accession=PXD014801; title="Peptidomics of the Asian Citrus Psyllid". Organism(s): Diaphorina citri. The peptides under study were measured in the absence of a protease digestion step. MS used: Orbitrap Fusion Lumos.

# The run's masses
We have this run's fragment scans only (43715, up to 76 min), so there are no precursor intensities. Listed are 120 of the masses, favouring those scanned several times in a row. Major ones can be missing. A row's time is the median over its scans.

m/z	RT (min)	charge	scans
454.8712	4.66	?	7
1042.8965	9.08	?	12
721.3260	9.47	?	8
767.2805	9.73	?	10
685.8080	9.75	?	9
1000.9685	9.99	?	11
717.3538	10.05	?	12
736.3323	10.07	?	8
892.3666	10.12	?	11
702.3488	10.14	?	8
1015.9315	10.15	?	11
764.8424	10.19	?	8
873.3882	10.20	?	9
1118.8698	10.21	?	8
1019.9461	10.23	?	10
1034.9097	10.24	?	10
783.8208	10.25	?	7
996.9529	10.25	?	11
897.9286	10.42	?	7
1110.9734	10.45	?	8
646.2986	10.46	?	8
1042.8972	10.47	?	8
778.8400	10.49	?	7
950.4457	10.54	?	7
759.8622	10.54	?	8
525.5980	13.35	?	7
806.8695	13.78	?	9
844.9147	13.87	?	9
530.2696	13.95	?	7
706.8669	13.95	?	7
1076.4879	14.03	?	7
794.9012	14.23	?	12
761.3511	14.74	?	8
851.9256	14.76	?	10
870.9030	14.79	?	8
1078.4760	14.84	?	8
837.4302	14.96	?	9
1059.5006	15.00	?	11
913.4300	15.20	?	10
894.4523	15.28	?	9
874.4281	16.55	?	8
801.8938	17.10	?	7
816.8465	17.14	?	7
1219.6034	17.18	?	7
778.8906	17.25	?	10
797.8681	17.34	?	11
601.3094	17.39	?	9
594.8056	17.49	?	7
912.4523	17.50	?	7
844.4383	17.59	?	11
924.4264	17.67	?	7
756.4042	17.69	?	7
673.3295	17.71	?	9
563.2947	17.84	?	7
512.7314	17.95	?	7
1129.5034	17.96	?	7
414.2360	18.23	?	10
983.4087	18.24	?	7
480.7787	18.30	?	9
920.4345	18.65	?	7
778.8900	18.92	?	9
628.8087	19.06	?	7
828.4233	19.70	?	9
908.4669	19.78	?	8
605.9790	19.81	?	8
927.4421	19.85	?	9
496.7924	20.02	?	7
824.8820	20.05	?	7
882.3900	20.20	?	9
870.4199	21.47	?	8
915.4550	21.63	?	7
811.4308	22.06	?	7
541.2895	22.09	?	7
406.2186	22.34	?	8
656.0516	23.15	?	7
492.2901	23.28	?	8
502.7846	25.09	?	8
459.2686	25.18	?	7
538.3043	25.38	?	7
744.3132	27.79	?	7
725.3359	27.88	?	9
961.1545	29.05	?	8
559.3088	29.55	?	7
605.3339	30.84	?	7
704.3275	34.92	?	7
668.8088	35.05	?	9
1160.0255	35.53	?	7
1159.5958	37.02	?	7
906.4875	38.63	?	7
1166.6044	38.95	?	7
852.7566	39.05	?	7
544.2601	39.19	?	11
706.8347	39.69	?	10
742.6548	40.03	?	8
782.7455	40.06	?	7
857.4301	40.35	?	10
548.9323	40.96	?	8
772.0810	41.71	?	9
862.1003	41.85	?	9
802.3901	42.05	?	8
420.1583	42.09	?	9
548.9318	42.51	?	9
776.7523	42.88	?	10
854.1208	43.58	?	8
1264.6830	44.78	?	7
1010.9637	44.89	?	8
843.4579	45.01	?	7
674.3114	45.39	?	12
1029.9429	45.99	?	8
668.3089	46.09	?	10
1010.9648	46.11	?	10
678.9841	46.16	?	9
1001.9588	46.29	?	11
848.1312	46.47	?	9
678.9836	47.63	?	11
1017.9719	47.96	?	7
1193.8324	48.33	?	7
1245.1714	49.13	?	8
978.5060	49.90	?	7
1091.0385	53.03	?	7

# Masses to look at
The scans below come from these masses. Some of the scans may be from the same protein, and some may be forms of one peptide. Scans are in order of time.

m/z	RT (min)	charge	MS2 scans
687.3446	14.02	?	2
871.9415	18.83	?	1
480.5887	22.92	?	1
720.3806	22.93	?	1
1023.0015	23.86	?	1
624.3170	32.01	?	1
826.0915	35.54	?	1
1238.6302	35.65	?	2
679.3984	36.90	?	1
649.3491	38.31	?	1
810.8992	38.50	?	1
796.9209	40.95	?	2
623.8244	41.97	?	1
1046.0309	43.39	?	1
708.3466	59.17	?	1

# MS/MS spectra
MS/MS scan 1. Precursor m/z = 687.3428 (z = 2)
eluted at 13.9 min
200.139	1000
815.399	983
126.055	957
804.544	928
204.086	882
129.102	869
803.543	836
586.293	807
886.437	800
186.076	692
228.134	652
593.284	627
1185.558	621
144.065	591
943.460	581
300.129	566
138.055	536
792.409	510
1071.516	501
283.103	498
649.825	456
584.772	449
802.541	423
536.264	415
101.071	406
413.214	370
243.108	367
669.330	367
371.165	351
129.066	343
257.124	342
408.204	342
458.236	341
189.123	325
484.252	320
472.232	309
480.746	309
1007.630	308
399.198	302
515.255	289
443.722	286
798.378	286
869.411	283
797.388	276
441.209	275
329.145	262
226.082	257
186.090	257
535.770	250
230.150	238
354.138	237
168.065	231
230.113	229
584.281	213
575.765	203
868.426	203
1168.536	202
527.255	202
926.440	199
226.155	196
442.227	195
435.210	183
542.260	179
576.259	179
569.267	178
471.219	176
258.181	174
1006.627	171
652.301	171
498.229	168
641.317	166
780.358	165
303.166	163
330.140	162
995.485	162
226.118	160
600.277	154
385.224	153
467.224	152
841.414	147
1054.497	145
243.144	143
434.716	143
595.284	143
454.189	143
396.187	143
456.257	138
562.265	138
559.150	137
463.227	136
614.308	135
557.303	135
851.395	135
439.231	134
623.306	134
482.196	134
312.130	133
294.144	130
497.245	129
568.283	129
Identified fragments:
- y2 +IG, 189.12
- y3 +N, 303.17
- y13++, 623.31
- b2 +AG, 129.07
- b4 +SN, 330.14
- b5 +K, 458.24
- b6 +G, 515.26
- b7 +A, 586.29
- b9 +TQ, 815.40
- b9++, 408.20
- b10 +A, 886.44
- b10++, 443.72
- b11 +G, 943.46
- b11++, 472.23
- b12 +Q, 1071.52
- b12++, 536.26
- b13 +N, 1185.56
- b13++, 593.28
- b14++ +I, 649.83
- y4-H2O, 413.21
- y5-NH3, 471.22
- y6-NH3, 542.26
- y9-H2O, 841.41
- y13-H2O++, 614.31
- b4-H2O, 312.13
- b5-NH3, 441.21
- b6-H2O, 497.25
- b6-NH3, 498.23
- b7-H2O, 568.28
- b7-NH3, 569.27
- b8-H2O, 669.33
- b9-H2O, 797.39
- b9-NH3, 798.38
- b9-H2O++, 399.20
- b10-H2O, 868.43
- b10-NH3, 869.41
- b10-H2O++, 434.72
- b10-NH3++, 435.21
- b11-NH3, 926.44
- b11-H2O++, 463.23
- b12-NH3, 1054.50
- b12-H2O++, 527.26
- b13-NH3, 1168.54
- b13-H2O++, 584.28
- b13-NH3++, 584.77
- b14-NH3++, 641.32
- a2, 101.07
- internal-NI-CO, 200.14
- internal-NI, 228.13
- internal-TQ, 230.11
- internal-QN, 243.11
- internal-NK, 243.14
- internal-QAG, 257.12
- internal-GQN, 300.13
- internal-AGQN, 371.17
Proposed peptides:
* AGSNKGATQAGQNIG - 0.99
Source protein: Transgelin (LOC103518515, A0A1S3DH29)

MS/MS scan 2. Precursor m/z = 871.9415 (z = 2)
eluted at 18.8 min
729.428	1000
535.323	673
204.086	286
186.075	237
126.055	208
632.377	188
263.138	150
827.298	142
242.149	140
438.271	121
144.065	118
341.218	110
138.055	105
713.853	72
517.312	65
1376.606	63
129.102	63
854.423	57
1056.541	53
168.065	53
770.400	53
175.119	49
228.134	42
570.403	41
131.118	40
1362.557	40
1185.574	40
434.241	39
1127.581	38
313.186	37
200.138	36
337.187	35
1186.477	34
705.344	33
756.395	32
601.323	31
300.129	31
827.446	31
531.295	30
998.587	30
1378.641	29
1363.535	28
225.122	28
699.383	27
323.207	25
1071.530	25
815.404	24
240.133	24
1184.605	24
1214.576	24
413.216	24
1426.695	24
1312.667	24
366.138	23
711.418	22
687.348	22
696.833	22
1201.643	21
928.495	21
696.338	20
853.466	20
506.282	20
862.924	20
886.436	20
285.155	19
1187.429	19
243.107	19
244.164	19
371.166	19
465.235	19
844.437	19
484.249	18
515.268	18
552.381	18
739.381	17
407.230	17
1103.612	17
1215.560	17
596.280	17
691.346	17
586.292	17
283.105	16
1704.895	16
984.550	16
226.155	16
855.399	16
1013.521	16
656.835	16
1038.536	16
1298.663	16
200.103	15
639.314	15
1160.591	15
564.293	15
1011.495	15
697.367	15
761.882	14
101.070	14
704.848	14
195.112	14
Relative to scan 1, the neutral mass is about 369.20 Da heavier. Shifted by that mass, divided by the ion's charge: scan 1's b5 to 827.45 (b9 here), b9 to 1184.61 (b13 here), b11 to 1312.67 (b14 here), b11++ to 656.84 (b14++ here).
Identified fragments:
- y8, 687.35
- y9 +Q, 815.40
- b2 +LQ, 242.15
- b3 +A, 313.19
- b7, 699.38
- b8 +G, 756.40
- b9 +A, 827.45
- b10 +T, 928.50
- b11 +Q, 1056.54
- b12 +A, 1127.58
- b12++, 564.29
- b13 +G, 1184.61
- b14 +Q, 1312.67
- b14++, 656.84
- b15 +N, 1426.70
- b15++, 713.85
- b16++ +I, 770.40
- b2-NH3, 225.12
- b8-NH3, 739.38
- b11-H2O, 1038.54
- b15-H2O++, 704.85
- b15-NH3++, 705.34
- b16-NH3++, 761.88
- p-H2O++, 862.92
- imm(Q), 101.07
Proposed peptides:
* LQAGSNKGATQAGQNIGAG - 0.90
Source protein: Transgelin (LOC103518515, A0A1S3DH29)

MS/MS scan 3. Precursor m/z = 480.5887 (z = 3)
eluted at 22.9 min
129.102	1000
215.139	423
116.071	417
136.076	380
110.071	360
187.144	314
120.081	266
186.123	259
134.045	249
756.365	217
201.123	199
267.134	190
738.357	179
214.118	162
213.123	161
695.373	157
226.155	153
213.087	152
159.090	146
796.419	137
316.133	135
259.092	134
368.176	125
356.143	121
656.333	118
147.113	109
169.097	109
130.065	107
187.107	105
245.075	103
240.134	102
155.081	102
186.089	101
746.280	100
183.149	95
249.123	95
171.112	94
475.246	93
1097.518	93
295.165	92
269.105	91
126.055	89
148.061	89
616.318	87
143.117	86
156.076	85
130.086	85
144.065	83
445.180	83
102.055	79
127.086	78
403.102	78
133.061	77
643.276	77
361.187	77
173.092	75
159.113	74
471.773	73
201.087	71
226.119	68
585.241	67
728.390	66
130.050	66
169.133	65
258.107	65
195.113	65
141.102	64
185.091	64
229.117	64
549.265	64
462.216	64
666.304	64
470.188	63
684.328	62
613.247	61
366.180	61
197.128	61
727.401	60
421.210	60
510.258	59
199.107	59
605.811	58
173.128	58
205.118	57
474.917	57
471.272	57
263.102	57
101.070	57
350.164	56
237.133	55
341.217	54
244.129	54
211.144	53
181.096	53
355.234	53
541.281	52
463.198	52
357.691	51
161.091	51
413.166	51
Identified fragments:
- y1 +K, 147.11
- y4 +EAY, 510.26
- y6 +GK, 695.37
- y7 +T, 796.42
- y9 +DW, 1097.52
- y9++, 549.27
- y10++ +L, 605.81
- y11++ +T, 656.33
- y1-H2O, 129.10
- y1-NH3, 130.09
- b2-NH3, 213.12
- p-NH3+++, 474.92
- imm(E), 102.06
- imm(Y), 136.08
- imm(W), 159.09
Proposed peptides:
* KTLDWTGKEAYK - 0.90
Source protein: Carboxypeptidase (LOC103515678, A0A1S3DC23)

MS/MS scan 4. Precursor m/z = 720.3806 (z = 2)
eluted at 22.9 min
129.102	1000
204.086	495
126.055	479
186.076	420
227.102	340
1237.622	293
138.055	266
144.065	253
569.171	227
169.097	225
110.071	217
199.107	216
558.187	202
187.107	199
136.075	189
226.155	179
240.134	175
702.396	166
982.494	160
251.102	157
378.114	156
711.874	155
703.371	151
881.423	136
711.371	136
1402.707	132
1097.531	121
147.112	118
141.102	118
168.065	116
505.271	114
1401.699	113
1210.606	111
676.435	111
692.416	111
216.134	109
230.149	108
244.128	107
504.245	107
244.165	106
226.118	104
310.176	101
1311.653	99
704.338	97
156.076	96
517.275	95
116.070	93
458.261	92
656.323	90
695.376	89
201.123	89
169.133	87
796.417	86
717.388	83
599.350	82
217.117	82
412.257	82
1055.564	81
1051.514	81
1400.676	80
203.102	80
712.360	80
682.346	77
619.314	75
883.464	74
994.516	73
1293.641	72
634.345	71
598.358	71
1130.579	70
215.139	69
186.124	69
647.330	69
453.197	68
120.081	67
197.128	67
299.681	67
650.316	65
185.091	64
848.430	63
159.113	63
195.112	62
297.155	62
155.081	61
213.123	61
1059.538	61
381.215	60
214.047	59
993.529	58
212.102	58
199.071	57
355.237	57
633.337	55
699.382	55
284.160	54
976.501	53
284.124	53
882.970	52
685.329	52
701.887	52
Same neutral mass as scan 3, at another charge and at about the same time. Shared peaks include that scan's y1, y6, y7, y9 and y11++.
Identified fragments:
- y1 +K, 147.11
- y2 +Y, 310.18
- y3 +A, 381.22
- y6 +GKE, 695.38
- y7 +T, 796.42
- y8 +W, 982.49
- y9 +D, 1097.53
- y10 +L, 1210.61
- y11 +T, 1311.65
- y11++, 656.32
- b2 +KT, 230.15
- b4 +LD, 458.26
- b9, 1059.54
- b10 +A, 1130.58
- b11 +Y, 1293.64
- b11++, 647.33
- y1-H2O, 129.10
- b2-NH3, 213.12
- p-H2O++, 711.37
- p-NH3++, 711.87
- imm(Y), 136.08
Proposed peptides:
* KTLDWTGKEAYK - 0.99
Source protein: Carboxypeptidase (LOC103515678, A0A1S3DC23)

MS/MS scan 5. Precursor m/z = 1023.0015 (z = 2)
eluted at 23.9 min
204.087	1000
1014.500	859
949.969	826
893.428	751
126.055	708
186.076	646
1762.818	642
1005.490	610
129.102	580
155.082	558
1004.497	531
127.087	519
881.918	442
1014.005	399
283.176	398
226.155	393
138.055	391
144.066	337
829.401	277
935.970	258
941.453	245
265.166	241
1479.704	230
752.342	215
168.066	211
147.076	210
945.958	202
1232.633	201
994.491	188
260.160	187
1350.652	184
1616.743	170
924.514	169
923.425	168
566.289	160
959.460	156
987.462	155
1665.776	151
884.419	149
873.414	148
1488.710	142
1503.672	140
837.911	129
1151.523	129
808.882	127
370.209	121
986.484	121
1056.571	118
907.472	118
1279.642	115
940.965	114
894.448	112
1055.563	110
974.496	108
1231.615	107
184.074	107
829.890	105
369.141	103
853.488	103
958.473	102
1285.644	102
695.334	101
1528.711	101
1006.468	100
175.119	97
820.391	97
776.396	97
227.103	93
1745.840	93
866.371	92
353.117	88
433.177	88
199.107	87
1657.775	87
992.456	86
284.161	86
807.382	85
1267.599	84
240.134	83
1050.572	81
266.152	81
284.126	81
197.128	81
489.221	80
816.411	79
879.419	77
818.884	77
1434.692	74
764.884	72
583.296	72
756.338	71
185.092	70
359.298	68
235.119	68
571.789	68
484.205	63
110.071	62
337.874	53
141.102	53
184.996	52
Identified fragments:
- y1 +Q, 147.08
- y2 +L, 260.16
- y9, 1151.52
- y10 +K, 1279.64
- y11 +A, 1350.65
- y12 +E, 1479.70
- y14 +AD, 1665.78
- y15 +P, 1762.82
- y15++, 881.92
- y16++ +K, 945.96
- y17++ +P, 994.49
- b2 +GP, 155.08
- b3 +K, 283.18
- b6 +PAD, 566.29
- b7 +E, 695.33
- b10 +AKR, 1050.57
- b11++ +D, 583.30
- b14 +FSE, 1528.71
- b14++, 764.88
- b15 +E, 1657.78
- b15++, 829.40
- b16++ +Q, 893.43
- b17++ +L, 949.97
- y3-H2O, 370.21
- y15-NH3++, 873.41
- b3-H2O, 265.17
- b3-NH3, 266.15
- b15-H2O++, 820.39
- b16-H2O++, 884.42
- b17-H2O++, 940.97
- b17-NH3++, 941.45
- a2, 127.09
- p-H2O++, 1014.01
- p-NH3++, 1014.50
- internal-PK, 226.16
- internal-PAD, 284.13
- internal-PADEA, 484.21
Proposed peptides:
* GPKPADEAKRDFSEEQLQ - 0.99
Source protein: Transgelin (LOC103518515, A0A1S3DH29)

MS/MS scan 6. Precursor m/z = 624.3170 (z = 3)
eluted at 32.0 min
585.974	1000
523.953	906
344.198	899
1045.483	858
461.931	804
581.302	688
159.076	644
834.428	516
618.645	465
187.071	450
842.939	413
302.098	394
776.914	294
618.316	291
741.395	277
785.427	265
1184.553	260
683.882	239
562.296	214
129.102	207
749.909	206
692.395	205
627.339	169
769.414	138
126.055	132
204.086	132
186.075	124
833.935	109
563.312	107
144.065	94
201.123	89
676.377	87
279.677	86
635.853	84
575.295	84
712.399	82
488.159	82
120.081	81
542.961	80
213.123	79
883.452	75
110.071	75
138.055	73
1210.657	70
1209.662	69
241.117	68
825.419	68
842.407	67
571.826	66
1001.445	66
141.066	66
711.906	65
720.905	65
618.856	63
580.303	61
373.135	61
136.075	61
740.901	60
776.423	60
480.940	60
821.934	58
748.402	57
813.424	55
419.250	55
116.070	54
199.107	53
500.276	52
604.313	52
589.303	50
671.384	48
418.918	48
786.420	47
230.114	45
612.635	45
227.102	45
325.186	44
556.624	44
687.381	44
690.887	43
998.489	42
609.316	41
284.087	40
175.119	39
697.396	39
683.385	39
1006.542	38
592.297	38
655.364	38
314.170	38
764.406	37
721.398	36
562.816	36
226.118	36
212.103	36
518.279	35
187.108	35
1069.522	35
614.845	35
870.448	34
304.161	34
Identified fragments:
- y2 +RE, 304.16
- y5 +NLR, 687.38
- y5++, 344.20
- y9++, 571.83
- y10++ +Q, 635.85
- y11++ +L, 692.40
- y12++ +D, 749.91
- y13++ +A, 785.43
- y13+++, 523.95
- y14++ +D, 842.94
- y14+++, 562.30
- y15+++ +A, 585.97
- b2 +DA, 187.07
- b3 +D, 302.10
- b4 +A, 373.14
- b5 +D, 488.16
- b10, 1069.52
- b11 +D, 1184.55
- y9-H2O++, 562.82
- y9-NH3++, 563.31
- y10-NH3++, 627.34
- y11-H2O++, 683.39
- y11-NH3++, 683.88
- y12-H2O++, 740.90
- y12-NH3++, 741.40
- y13-H2O++, 776.42
- y13-NH3++, 776.91
- y14-H2O++, 833.94
- y14-NH3++, 834.43
- b3-H2O, 284.09
- a2, 159.08
- p-H2O+++, 618.32
- p-NH3+++, 618.65
Proposed peptides:
* DADADLQARLDNLRRE - 0.99
Source protein: Charged multivesicular body protein 2a isoform X1 (LOC103518178, A0A1S3DI33)

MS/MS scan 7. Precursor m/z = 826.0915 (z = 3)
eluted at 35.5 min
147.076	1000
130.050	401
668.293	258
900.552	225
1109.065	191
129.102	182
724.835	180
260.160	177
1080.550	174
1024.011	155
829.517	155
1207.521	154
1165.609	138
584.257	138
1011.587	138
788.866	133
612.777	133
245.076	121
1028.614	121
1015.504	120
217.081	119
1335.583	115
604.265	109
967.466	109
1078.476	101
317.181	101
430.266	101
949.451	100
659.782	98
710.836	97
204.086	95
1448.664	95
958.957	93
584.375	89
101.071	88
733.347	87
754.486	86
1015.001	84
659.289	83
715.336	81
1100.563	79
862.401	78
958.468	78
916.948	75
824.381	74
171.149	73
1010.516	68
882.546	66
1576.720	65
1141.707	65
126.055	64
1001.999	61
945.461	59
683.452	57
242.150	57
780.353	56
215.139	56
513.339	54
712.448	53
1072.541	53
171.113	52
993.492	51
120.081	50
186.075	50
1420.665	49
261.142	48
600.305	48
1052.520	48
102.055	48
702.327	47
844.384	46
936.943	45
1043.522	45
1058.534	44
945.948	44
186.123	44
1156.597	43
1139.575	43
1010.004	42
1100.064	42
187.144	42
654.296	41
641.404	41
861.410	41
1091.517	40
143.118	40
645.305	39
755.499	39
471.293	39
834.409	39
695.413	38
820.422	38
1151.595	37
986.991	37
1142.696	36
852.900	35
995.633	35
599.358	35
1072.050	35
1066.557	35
Identified fragments:
- y1 +Q, 147.08
- y2 +L, 260.16
- y3 +G, 317.18
- y4 +I, 430.27
- y8, 829.52
- y9 +A, 900.55
- y10 +Q, 1028.61
- y11 +L, 1141.71
- b2 +DE, 245.08
- b5 +AKR, 600.31
- b6 +D, 715.34
- b7 +F, 862.40
- b9 +SE, 1078.48
- b10 +E, 1207.52
- b10++, 604.27
- b11 +Q, 1335.58
- b11++, 668.29
- b12 +L, 1448.66
- b12++, 724.84
- b13 +Q, 1576.72
- b13++, 788.87
- b14++ +A, 824.38
- b15++ +G, 852.90
- b16++ +K, 916.95
- b17++ +T, 967.47
- b18++ +I, 1024.01
- b19++ +I, 1080.55
- b20++ +G, 1109.07
- b21++ +L, 1165.61
- y1-NH3, 130.05
- y2-H2O, 242.15
- y7-H2O, 754.49
- y9-H2O, 882.55
- y10-NH3, 1011.59
- b7-H2O, 844.38
- b11-H2O++, 659.29
- b11-NH3++, 659.78
- b13-NH3++, 780.35
- b17-H2O++, 958.47
- b17-NH3++, 958.96
- b18-H2O++, 1015.00
- b18-NH3++, 1015.50
- b20-H2O++, 1100.06
- b21-H2O++, 1156.60
- a2, 217.08
- a7, 834.41
- a12, 1420.67
- p-NH3+++, 820.42
- internal-IG-CO, 143.12
- internal-IG, 171.11
- internal-GK, 186.12
- internal-TI-CO, 187.14
- internal-TI, 215.14
- imm(Q), 101.07
- imm(E), 102.06
- imm(F), 120.08
- b20-H2O++ isotope, 1100.56
Proposed peptides:
* DEAKRDFSEEQLQAGKTIIGLQ - 0.99
Source protein: Transgelin (LOC103518515, A0A1S3DH29)

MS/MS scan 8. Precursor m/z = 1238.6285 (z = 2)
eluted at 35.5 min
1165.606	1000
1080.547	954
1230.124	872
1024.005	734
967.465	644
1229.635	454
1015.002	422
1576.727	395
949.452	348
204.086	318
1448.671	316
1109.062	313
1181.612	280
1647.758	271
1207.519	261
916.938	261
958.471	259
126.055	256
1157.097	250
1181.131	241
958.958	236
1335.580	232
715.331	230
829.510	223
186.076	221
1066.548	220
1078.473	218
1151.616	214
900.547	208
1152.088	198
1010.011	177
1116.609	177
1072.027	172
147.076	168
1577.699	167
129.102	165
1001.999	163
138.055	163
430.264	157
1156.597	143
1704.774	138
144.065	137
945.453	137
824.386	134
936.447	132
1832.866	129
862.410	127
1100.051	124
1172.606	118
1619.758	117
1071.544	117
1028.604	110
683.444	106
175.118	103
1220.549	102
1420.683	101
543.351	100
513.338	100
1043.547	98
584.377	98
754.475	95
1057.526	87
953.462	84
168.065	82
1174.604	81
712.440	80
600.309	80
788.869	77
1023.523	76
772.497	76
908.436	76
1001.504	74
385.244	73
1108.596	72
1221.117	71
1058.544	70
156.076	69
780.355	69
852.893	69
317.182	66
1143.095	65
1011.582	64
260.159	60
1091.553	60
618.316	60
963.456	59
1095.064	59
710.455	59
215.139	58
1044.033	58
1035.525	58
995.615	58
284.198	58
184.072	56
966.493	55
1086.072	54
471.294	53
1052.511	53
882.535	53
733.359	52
The same neutral mass as scan 7, at another charge and at about the same time. Shared peaks include that scan's b21++, y1, y2, y3, y4, y8, y9 and y10.
Identified fragments:
- y1 +Q, 147.08
- y2 +L, 260.16
- y3 +G, 317.18
- y4 +I, 430.26
- y5 +I, 543.35
- y7 +KT, 772.50
- y8 +G, 829.51
- y9 +A, 900.55
- y10 +Q, 1028.60
- y20++, 1116.61
- y21++ +E, 1181.13
- b5, 600.31
- b6 +D, 715.33
- b7 +F, 862.41
- b8 +S, 949.45
- b9 +E, 1078.47
- b10 +E, 1207.52
- b11 +Q, 1335.58
- b12 +L, 1448.67
- b13 +Q, 1576.73
- b13++, 788.87
- b14 +A, 1647.76
- b14++, 824.39
- b15 +G, 1704.77
- b15++, 852.89
- b16 +K, 1832.87
- b16++, 916.94
- b17++ +T, 967.47
- b18++ +I, 1024.01
- b19++ +I, 1080.55
- b20++ +G, 1109.06
- b21++ +L, 1165.61
- y7-H2O, 754.48
- y9-H2O, 882.54
- y10-NH3, 1011.58
- y21-NH3++, 1172.61
- b13-NH3++, 780.36
- b16-NH3++, 908.44
- b17-H2O++, 958.47
- b17-NH3++, 958.96
- b18-H2O++, 1015.00
- b19-H2O++, 1071.54
- b19-NH3++, 1072.03
- b20-H2O++, 1100.05
- b21-H2O++, 1156.60
- b21-NH3++, 1157.10
- a14, 1619.76
- p-H2O++, 1229.64
- p-NH3++, 1230.12
- internal-TI, 215.14
- internal-IIG, 284.20
- internal-TIIG, 385.24
Proposed peptides:
* DEAKRDFSEEQLQAGKTIIGLQ - 0.90
Source protein: Transgelin (LOC103518515, A0A1S3DH29)

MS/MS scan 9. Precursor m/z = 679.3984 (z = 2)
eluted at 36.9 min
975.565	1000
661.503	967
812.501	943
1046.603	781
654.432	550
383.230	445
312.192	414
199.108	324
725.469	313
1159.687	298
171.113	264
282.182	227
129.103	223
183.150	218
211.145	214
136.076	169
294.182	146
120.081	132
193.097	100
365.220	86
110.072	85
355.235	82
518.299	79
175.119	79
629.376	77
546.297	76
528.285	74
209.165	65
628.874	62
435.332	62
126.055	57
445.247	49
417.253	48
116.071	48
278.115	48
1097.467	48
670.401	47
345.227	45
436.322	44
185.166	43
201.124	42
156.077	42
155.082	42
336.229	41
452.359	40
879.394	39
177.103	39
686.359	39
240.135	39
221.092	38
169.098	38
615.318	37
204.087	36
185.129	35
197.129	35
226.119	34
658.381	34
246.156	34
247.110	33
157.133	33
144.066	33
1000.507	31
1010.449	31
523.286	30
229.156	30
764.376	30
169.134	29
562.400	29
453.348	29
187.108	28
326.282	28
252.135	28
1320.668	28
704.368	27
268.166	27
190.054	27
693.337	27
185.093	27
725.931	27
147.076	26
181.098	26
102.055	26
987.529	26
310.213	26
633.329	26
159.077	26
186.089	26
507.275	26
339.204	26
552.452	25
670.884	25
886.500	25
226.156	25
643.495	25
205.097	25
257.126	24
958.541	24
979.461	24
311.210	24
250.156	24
Identified fragments:
- y1 +R, 175.12
- y2 +A, 246.16
- y3 +V, 345.23
- y6 +PLV, 654.43
- y7 +A, 725.47
- y8 +S, 812.50
- y9 +Y, 975.57
- y10 +A, 1046.60
- y11 +L, 1159.69
- y12++ +P, 628.87
- b2 +TP, 199.11
- b3 +L, 312.19
- b4 +A, 383.23
- b5 +Y, 546.30
- b6 +S, 633.33
- b7 +A, 704.37
- y9-NH3, 958.54
- b2-H2O, 181.10
- b3-H2O, 294.18
- b4-H2O, 365.22
- b5-H2O, 528.29
- b6-H2O, 615.32
- b7-H2O, 686.36
- a2, 171.11
- a4, 355.24
- a5, 518.30
- p-NH3++, 670.88
- internal-LA-CO, 157.13
- internal-SA, 159.08
- internal-AP, 169.10
- internal-PL-CO, 183.15
- internal-LA, 185.13
- internal-PL, 211.15
- internal-PLA, 282.18
- internal-PLV, 310.21
- internal-PLAY, 445.25
- imm(Y), 136.08
- y12++ isotope, 629.38
Proposed peptides:
* TPLAYSAPLVVAR - 0.99
Source protein: Uncharacterized protein LOC103515194 (LOC103515194, A0A1S4EIK0)

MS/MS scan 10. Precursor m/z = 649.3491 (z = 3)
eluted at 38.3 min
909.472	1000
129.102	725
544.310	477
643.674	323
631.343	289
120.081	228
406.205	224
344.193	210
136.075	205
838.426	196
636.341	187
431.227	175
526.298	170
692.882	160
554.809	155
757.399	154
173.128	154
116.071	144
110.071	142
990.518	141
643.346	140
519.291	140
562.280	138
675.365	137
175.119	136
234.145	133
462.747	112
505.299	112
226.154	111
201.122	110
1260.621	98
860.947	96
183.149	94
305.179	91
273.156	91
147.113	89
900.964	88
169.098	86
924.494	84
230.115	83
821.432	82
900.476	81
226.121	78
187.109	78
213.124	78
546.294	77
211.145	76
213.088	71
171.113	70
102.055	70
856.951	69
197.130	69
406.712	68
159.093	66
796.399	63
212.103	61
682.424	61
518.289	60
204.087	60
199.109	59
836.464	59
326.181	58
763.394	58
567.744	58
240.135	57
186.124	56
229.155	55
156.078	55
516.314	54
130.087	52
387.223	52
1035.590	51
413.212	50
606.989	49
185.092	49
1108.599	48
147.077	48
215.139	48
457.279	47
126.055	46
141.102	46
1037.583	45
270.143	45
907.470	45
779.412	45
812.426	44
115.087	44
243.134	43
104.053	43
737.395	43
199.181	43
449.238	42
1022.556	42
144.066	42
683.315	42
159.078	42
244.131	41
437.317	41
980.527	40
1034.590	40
Identified fragments:
- y1 +K, 147.11
- y2 +S, 234.15
- y3 +A, 305.18
- y5 +EQ, 562.28
- y6 +L, 675.37
- y7 +Y, 838.43
- y8 +A, 909.47
- y9 +I, 1022.56
- y15++, 860.95
- b2 +KP, 226.15
- b7++, 406.21
- b8 +L, 924.49
- b8++, 462.75
- b9 +I, 1037.58
- b9++, 519.29
- b10 +A, 1108.60
- b10++, 554.81
- b11++ +Y, 636.34
- b12++ +L, 692.88
- b13++ +E, 757.40
- b14++ +Q, 821.43
- b15++ +A, 856.95
- b16++ +S, 900.48
- y1-H2O, 129.10
- y1-NH3, 130.09
- y16-NH3++, 900.96
- b3-NH3++, 169.10
- b8-NH3, 907.47
- b10-NH3++, 546.29
- b14-H2O++, 812.43
- p-H2O+++, 643.35
- p-NH3+++, 643.67
- internal-AS, 159.08
- internal-LE-CO, 215.14
- internal-PQ, 226.12
- internal-LE, 243.13
- internal-PQERGD, 683.32
- imm(E), 102.06
- imm(Y), 136.08
Proposed peptides:
* KPQERGDLIAYLEQASK - 0.99
Source protein: Cytochrome c (LOC103507048, A0A1S3CX88)

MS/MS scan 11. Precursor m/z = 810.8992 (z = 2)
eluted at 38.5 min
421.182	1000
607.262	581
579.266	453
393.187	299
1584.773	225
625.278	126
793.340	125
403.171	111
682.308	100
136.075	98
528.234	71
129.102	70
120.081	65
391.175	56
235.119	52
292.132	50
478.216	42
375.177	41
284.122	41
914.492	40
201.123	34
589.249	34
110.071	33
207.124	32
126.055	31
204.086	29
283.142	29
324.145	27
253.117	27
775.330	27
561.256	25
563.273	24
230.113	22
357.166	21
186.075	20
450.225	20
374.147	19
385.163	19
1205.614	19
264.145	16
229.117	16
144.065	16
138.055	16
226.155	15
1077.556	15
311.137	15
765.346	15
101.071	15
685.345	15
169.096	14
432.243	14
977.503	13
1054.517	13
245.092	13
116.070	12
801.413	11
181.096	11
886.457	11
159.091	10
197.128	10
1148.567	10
Identified fragments:
- y2 +FS, 253.12
- b2 +DL, 229.12
- b8, 801.41
- b9 +L, 914.49
- b10 +Y, 1077.56
- b11 +Q, 1205.61
- a2, 201.12
- imm(Q), 101.07
- imm(F), 120.08
- imm(Y), 136.08
Proposed peptides:
* DLGTKQTGLYQYFS - 0.90
Source protein: Uncharacterized protein LOC103506208 (LOC103506208, A0A3Q0ILI8)

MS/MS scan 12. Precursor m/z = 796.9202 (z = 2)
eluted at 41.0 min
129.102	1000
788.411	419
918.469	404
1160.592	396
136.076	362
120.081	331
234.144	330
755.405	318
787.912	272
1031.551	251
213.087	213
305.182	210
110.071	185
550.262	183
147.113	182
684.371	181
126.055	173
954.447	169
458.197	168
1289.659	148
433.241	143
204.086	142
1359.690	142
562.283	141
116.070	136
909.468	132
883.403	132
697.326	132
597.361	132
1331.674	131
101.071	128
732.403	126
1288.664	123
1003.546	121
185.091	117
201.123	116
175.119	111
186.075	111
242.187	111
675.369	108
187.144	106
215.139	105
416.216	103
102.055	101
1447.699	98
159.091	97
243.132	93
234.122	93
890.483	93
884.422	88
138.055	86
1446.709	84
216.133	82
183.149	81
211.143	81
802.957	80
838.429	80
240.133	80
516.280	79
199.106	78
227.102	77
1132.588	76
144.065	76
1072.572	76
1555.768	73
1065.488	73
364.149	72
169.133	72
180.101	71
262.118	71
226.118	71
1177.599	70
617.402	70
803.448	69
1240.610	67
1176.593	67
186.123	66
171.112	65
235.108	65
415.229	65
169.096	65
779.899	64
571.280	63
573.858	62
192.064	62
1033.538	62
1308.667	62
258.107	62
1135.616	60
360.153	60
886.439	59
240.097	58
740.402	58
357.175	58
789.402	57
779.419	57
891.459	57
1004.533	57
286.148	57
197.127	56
Against scan 10, the neutral mass is about 353.20 Da lighter. Shared peaks include scan 10's y1, y2, y3, y5, y6, y7 and y8. Shifted by that mass, divided by the ion's charge: that scan's b9 to 684.37 (b6 here), b10 to 755.41 (b7 here), b12++ to 516.28 (b9++ here).
Identified fragments:
- y1 +K, 147.11
- y2 +S, 234.14
- y3 +A, 305.18
- y4 +Q, 433.24
- y5 +E, 562.28
- y6 +L, 675.37
- y7 +Y, 838.43
- y8 +A, 909.47
- y13++, 732.40
- b2 +ER, 286.15
- b4 +GD, 458.20
- b5 +L, 571.28
- b6 +I, 684.37
- b7 +A, 755.41
- b8 +Y, 918.47
- b9 +L, 1031.55
- b9++, 516.28
- b10 +E, 1160.59
- b11 +Q, 1288.66
- b12 +A, 1359.69
- b13 +S, 1446.71
- y1-H2O, 129.10
- y2-H2O, 216.13
- y4-H2O, 415.23
- y4-NH3, 416.22
- y8-H2O, 891.46
- y9-H2O, 1004.53
- y12-H2O, 1289.66
- a1, 102.06
- p-H2O++, 787.91
- p-NH3++, 788.41
- internal-LE-CO, 215.14
- internal-AY, 235.11
- internal-EQ-H2O, 240.10
- internal-LE, 243.13
- internal-EQ, 258.11
- imm(Q), 101.07
- imm(Y), 136.08
Proposed peptides:
* ERGDLIAYLEQASK - 0.99
Source protein: Cytochrome c (LOC103507048, A0A1S3CX88)

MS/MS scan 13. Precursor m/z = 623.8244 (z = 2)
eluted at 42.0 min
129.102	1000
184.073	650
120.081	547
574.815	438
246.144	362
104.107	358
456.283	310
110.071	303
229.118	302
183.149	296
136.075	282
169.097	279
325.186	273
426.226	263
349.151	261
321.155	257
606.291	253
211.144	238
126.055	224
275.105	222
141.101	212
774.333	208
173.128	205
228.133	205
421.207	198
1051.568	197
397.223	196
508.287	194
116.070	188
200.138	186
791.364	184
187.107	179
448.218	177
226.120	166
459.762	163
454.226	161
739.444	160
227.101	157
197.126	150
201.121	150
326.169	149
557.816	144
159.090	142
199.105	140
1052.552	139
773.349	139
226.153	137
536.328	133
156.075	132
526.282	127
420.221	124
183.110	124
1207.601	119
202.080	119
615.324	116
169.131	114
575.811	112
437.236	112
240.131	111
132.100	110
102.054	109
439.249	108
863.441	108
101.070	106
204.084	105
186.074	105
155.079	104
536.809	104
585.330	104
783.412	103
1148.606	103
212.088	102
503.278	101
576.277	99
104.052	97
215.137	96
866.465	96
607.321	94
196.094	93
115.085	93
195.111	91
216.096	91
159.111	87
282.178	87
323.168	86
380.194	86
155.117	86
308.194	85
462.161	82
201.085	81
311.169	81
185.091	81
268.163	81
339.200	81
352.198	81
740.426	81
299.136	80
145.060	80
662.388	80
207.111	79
Identified fragments:
- y1 +L, 132.10
- y2 +N, 246.14
- y4 +PL, 456.28
- b2 +SG, 145.06
- b3 +G, 202.08
- b4 +F, 349.15
- b5 +V, 448.22
- b6 +Q, 576.28
- b8 +TN, 791.36
- y2-H2O, 228.13
- y2-NH3, 229.12
- y4-NH3, 439.25
- b3-H2O, 184.07
- b8-H2O, 773.35
- b8-NH3, 774.33
- a4, 321.16
- a5, 420.22
- p-NH3++, 615.32
- internal-NPL, 325.19
- imm(Q), 101.07
- imm(F), 120.08
Proposed peptides:
* SGGFVQTNPLNL - 0.99
Source protein: Very long-chain specific acyl-CoA dehydrogenase, mitochondrial (LOC103511783, A0A3Q0J3I1)

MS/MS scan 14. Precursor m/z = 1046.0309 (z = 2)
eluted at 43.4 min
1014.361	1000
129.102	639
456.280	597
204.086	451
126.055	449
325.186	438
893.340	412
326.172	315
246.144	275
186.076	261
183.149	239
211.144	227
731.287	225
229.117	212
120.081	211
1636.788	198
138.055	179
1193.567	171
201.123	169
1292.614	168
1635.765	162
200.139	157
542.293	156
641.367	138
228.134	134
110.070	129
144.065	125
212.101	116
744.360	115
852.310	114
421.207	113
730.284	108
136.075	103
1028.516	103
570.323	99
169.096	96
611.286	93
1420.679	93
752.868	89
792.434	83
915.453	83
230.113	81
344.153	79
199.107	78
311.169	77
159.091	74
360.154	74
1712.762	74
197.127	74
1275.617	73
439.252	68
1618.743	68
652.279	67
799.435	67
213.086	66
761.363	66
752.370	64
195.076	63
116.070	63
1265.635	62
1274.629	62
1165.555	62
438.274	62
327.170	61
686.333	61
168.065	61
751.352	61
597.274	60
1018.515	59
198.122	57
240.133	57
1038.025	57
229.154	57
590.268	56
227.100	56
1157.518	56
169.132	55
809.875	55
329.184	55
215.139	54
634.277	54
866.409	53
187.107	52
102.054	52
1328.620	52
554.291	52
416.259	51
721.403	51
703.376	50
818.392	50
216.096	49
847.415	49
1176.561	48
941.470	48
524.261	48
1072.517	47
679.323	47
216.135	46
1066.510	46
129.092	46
Compared with scan 13, this peptide measures about 844.41 Da heavier. Recurring here: scan 13's y2 and y4. Moved by the same mass: scan 13's b4 to 1193.57 (b12 here), b5 to 1292.61 (b13 here), b6 to 1420.68 (b14 here), b8 to 1635.77 (b16 here).
Identified fragments:
- y2 +NL, 246.14
- y4 +PL, 456.28
- y5 +N, 570.32
- y7 +QT, 799.44
- b2 +DI, 229.12
- b5 +AKN, 542.29
- b6 +V, 641.37
- b7 +C, 744.36
- b12, 1193.57
- b12++, 597.27
- b13 +V, 1292.61
- b14 +Q, 1420.68
- b15++ +T, 761.36
- b16 +N, 1635.77
- b16++, 818.39
- y2-H2O, 228.13
- y4-NH3, 439.25
- b13-H2O, 1274.63
- b13-NH3, 1275.62
- b15-H2O++, 752.37
- b15-NH3++, 752.87
- b16-NH3, 1618.74
- b16-NH3++, 809.88
- a2, 201.12
- a12, 1165.56
- internal-NPL, 325.19
- internal-QTN, 344.15
- imm(F), 120.08
Proposed peptides:
* DIAKNVCTSGGFVQTNPLNL - 0.99
Source protein: Very long-chain specific acyl-CoA dehydrogenase, mitochondrial (LOC103511783, A0A3Q0J3I1)

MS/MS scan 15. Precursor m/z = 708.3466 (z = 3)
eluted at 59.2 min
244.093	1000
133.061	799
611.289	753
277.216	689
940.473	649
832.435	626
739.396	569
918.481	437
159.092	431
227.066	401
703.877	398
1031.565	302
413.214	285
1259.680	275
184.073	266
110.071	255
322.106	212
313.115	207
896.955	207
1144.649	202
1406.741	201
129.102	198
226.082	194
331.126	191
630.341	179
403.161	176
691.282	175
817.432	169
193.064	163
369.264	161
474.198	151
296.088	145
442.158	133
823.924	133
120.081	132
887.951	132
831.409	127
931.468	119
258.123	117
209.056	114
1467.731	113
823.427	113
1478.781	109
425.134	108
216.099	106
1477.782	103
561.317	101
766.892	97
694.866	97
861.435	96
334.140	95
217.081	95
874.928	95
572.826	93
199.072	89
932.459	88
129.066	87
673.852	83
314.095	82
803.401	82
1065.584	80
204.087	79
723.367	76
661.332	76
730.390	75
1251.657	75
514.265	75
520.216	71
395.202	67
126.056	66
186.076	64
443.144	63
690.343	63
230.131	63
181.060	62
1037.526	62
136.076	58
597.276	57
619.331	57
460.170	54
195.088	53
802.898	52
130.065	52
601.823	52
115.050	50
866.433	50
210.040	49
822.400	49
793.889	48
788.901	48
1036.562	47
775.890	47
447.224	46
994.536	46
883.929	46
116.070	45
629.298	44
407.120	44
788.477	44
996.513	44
Identified fragments:
- y4, 413.21
- y5 +T, 514.27
- y6 +F, 661.33
- y7 +R, 817.43
- y8 +T, 918.48
- y9 +I, 1031.57
- y10 +L, 1144.65
- y10++, 572.83
- y11 +D, 1259.68
- y11++, 630.34
- y12 +F, 1406.74
- y12++, 703.88
- y13 +A, 1477.78
- y13++, 739.40
- y14++ +W, 832.44
- y15++ +E, 896.96
- y16++ +S, 940.47
- b2 +DQ, 244.09
- b3 +S, 331.13
- b4 +E, 460.17
- y4-H2O, 395.20
- y12-H2O++, 694.87
- y13-H2O++, 730.39
- y14-H2O++, 823.43
- y14-NH3++, 823.92
- y15-H2O++, 887.95
- y16-H2O++, 931.47
- b2-H2O, 226.08
- b2-NH3, 227.07
- b3-H2O, 313.12
- b4-H2O, 442.16
- b4-NH3, 443.14
- a2, 216.10
- internal-HG, 195.09
- internal-SE-H2O, 199.07
- internal-SE, 217.08
- internal-WA-CO, 230.13
- internal-WA, 258.12
- internal-AFD, 334.14
- internal-SEW, 403.16
- internal-AFDL, 447.22
- internal-SEWA, 474.20
- internal-WAFD, 520.22
- imm(H), 110.07
- imm(F), 120.08
- imm(W), 159.09
- y13 isotope, 1478.78
Proposed peptides:
* DQSEWAFDLITRFTHGSL - 0.99
Source protein: Carboxypeptidase (LOC103515678, A0A1S3DC23)

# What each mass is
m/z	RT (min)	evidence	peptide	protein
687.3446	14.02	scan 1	AGSNKGATQAGQNIG	Transgelin (A0A1S3DH29)
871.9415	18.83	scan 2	LQAGSNKGATQAGQNIGAG	Transgelin (A0A1S3DH29)
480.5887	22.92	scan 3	KTLDWTGKEAYK	Carboxypeptidase (A0A1S3DC23)
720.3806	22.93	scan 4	KTLDWTGKEAYK	Carboxypeptidase (A0A1S3DC23)
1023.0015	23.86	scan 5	GPKPADEAKRDFSEEQLQ	Transgelin (A0A1S3DH29)
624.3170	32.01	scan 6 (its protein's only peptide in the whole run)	DADADLQARLDNLRRE	Charged multivesicular body protein 2a isoform X1 (A0A1S3DI33) (rests on one peptide)
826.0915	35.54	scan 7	DEAKRDFSEEQLQAGKTIIGLQ	Transgelin (A0A1S3DH29)
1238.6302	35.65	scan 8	DEAKRDFSEEQLQAGKTIIGLQ	Transgelin (A0A1S3DH29)
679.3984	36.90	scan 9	TPLAYSAPLVVAR	Uncharacterized protein LOC103515194 (A0A1S4EIK0)
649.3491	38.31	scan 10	KPQERGDLIAYLEQASK	Cytochrome c (A0A1S3CX88)
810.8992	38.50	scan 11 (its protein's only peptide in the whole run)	DLGTKQTGLYQYFS	Uncharacterized protein LOC103506208 (A0A3Q0ILI8) (rests on one peptide)
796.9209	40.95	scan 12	ERGDLIAYLEQASK	Cytochrome c (A0A1S3CX88)
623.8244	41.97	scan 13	SGGFVQTNPLNL	Very long-chain specific acyl-CoA dehydrogenase, mitochondrial (A0A3Q0J3I1)
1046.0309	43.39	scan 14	DIAKNVCTSGGFVQTNPLNL	Very long-chain specific acyl-CoA dehydrogenase, mitochondrial (A0A3Q0J3I1)
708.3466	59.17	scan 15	DQSEWAFDLITRFTHGSL	Carboxypeptidase (A0A1S3DC23)

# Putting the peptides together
- Scans 1, 2, 5, 7 and 8: 4 peptides of Transgelin (LOC103518515, A0A1S3DH29). These scans cover residues 134-177 of its 184 residues.
- Scans 3, 4 and 15: 2 peptides of Carboxypeptidase (LOC103515678, A0A1S3DC23). These scans cover residues 416-427 and 466-483 of its 483 residues.
- Scans 10 and 12: 2 peptides of Cytochrome c (LOC103507048, A0A1S3CX88). These scans cover residues 92-108 of its 108 residues.
- Scans 13 and 14: 2 peptides of Very long-chain specific acyl-CoA dehydrogenase, mitochondrial (LOC103511783, A0A3Q0J3I1). These scans cover residues 609-628 of its 628 residues.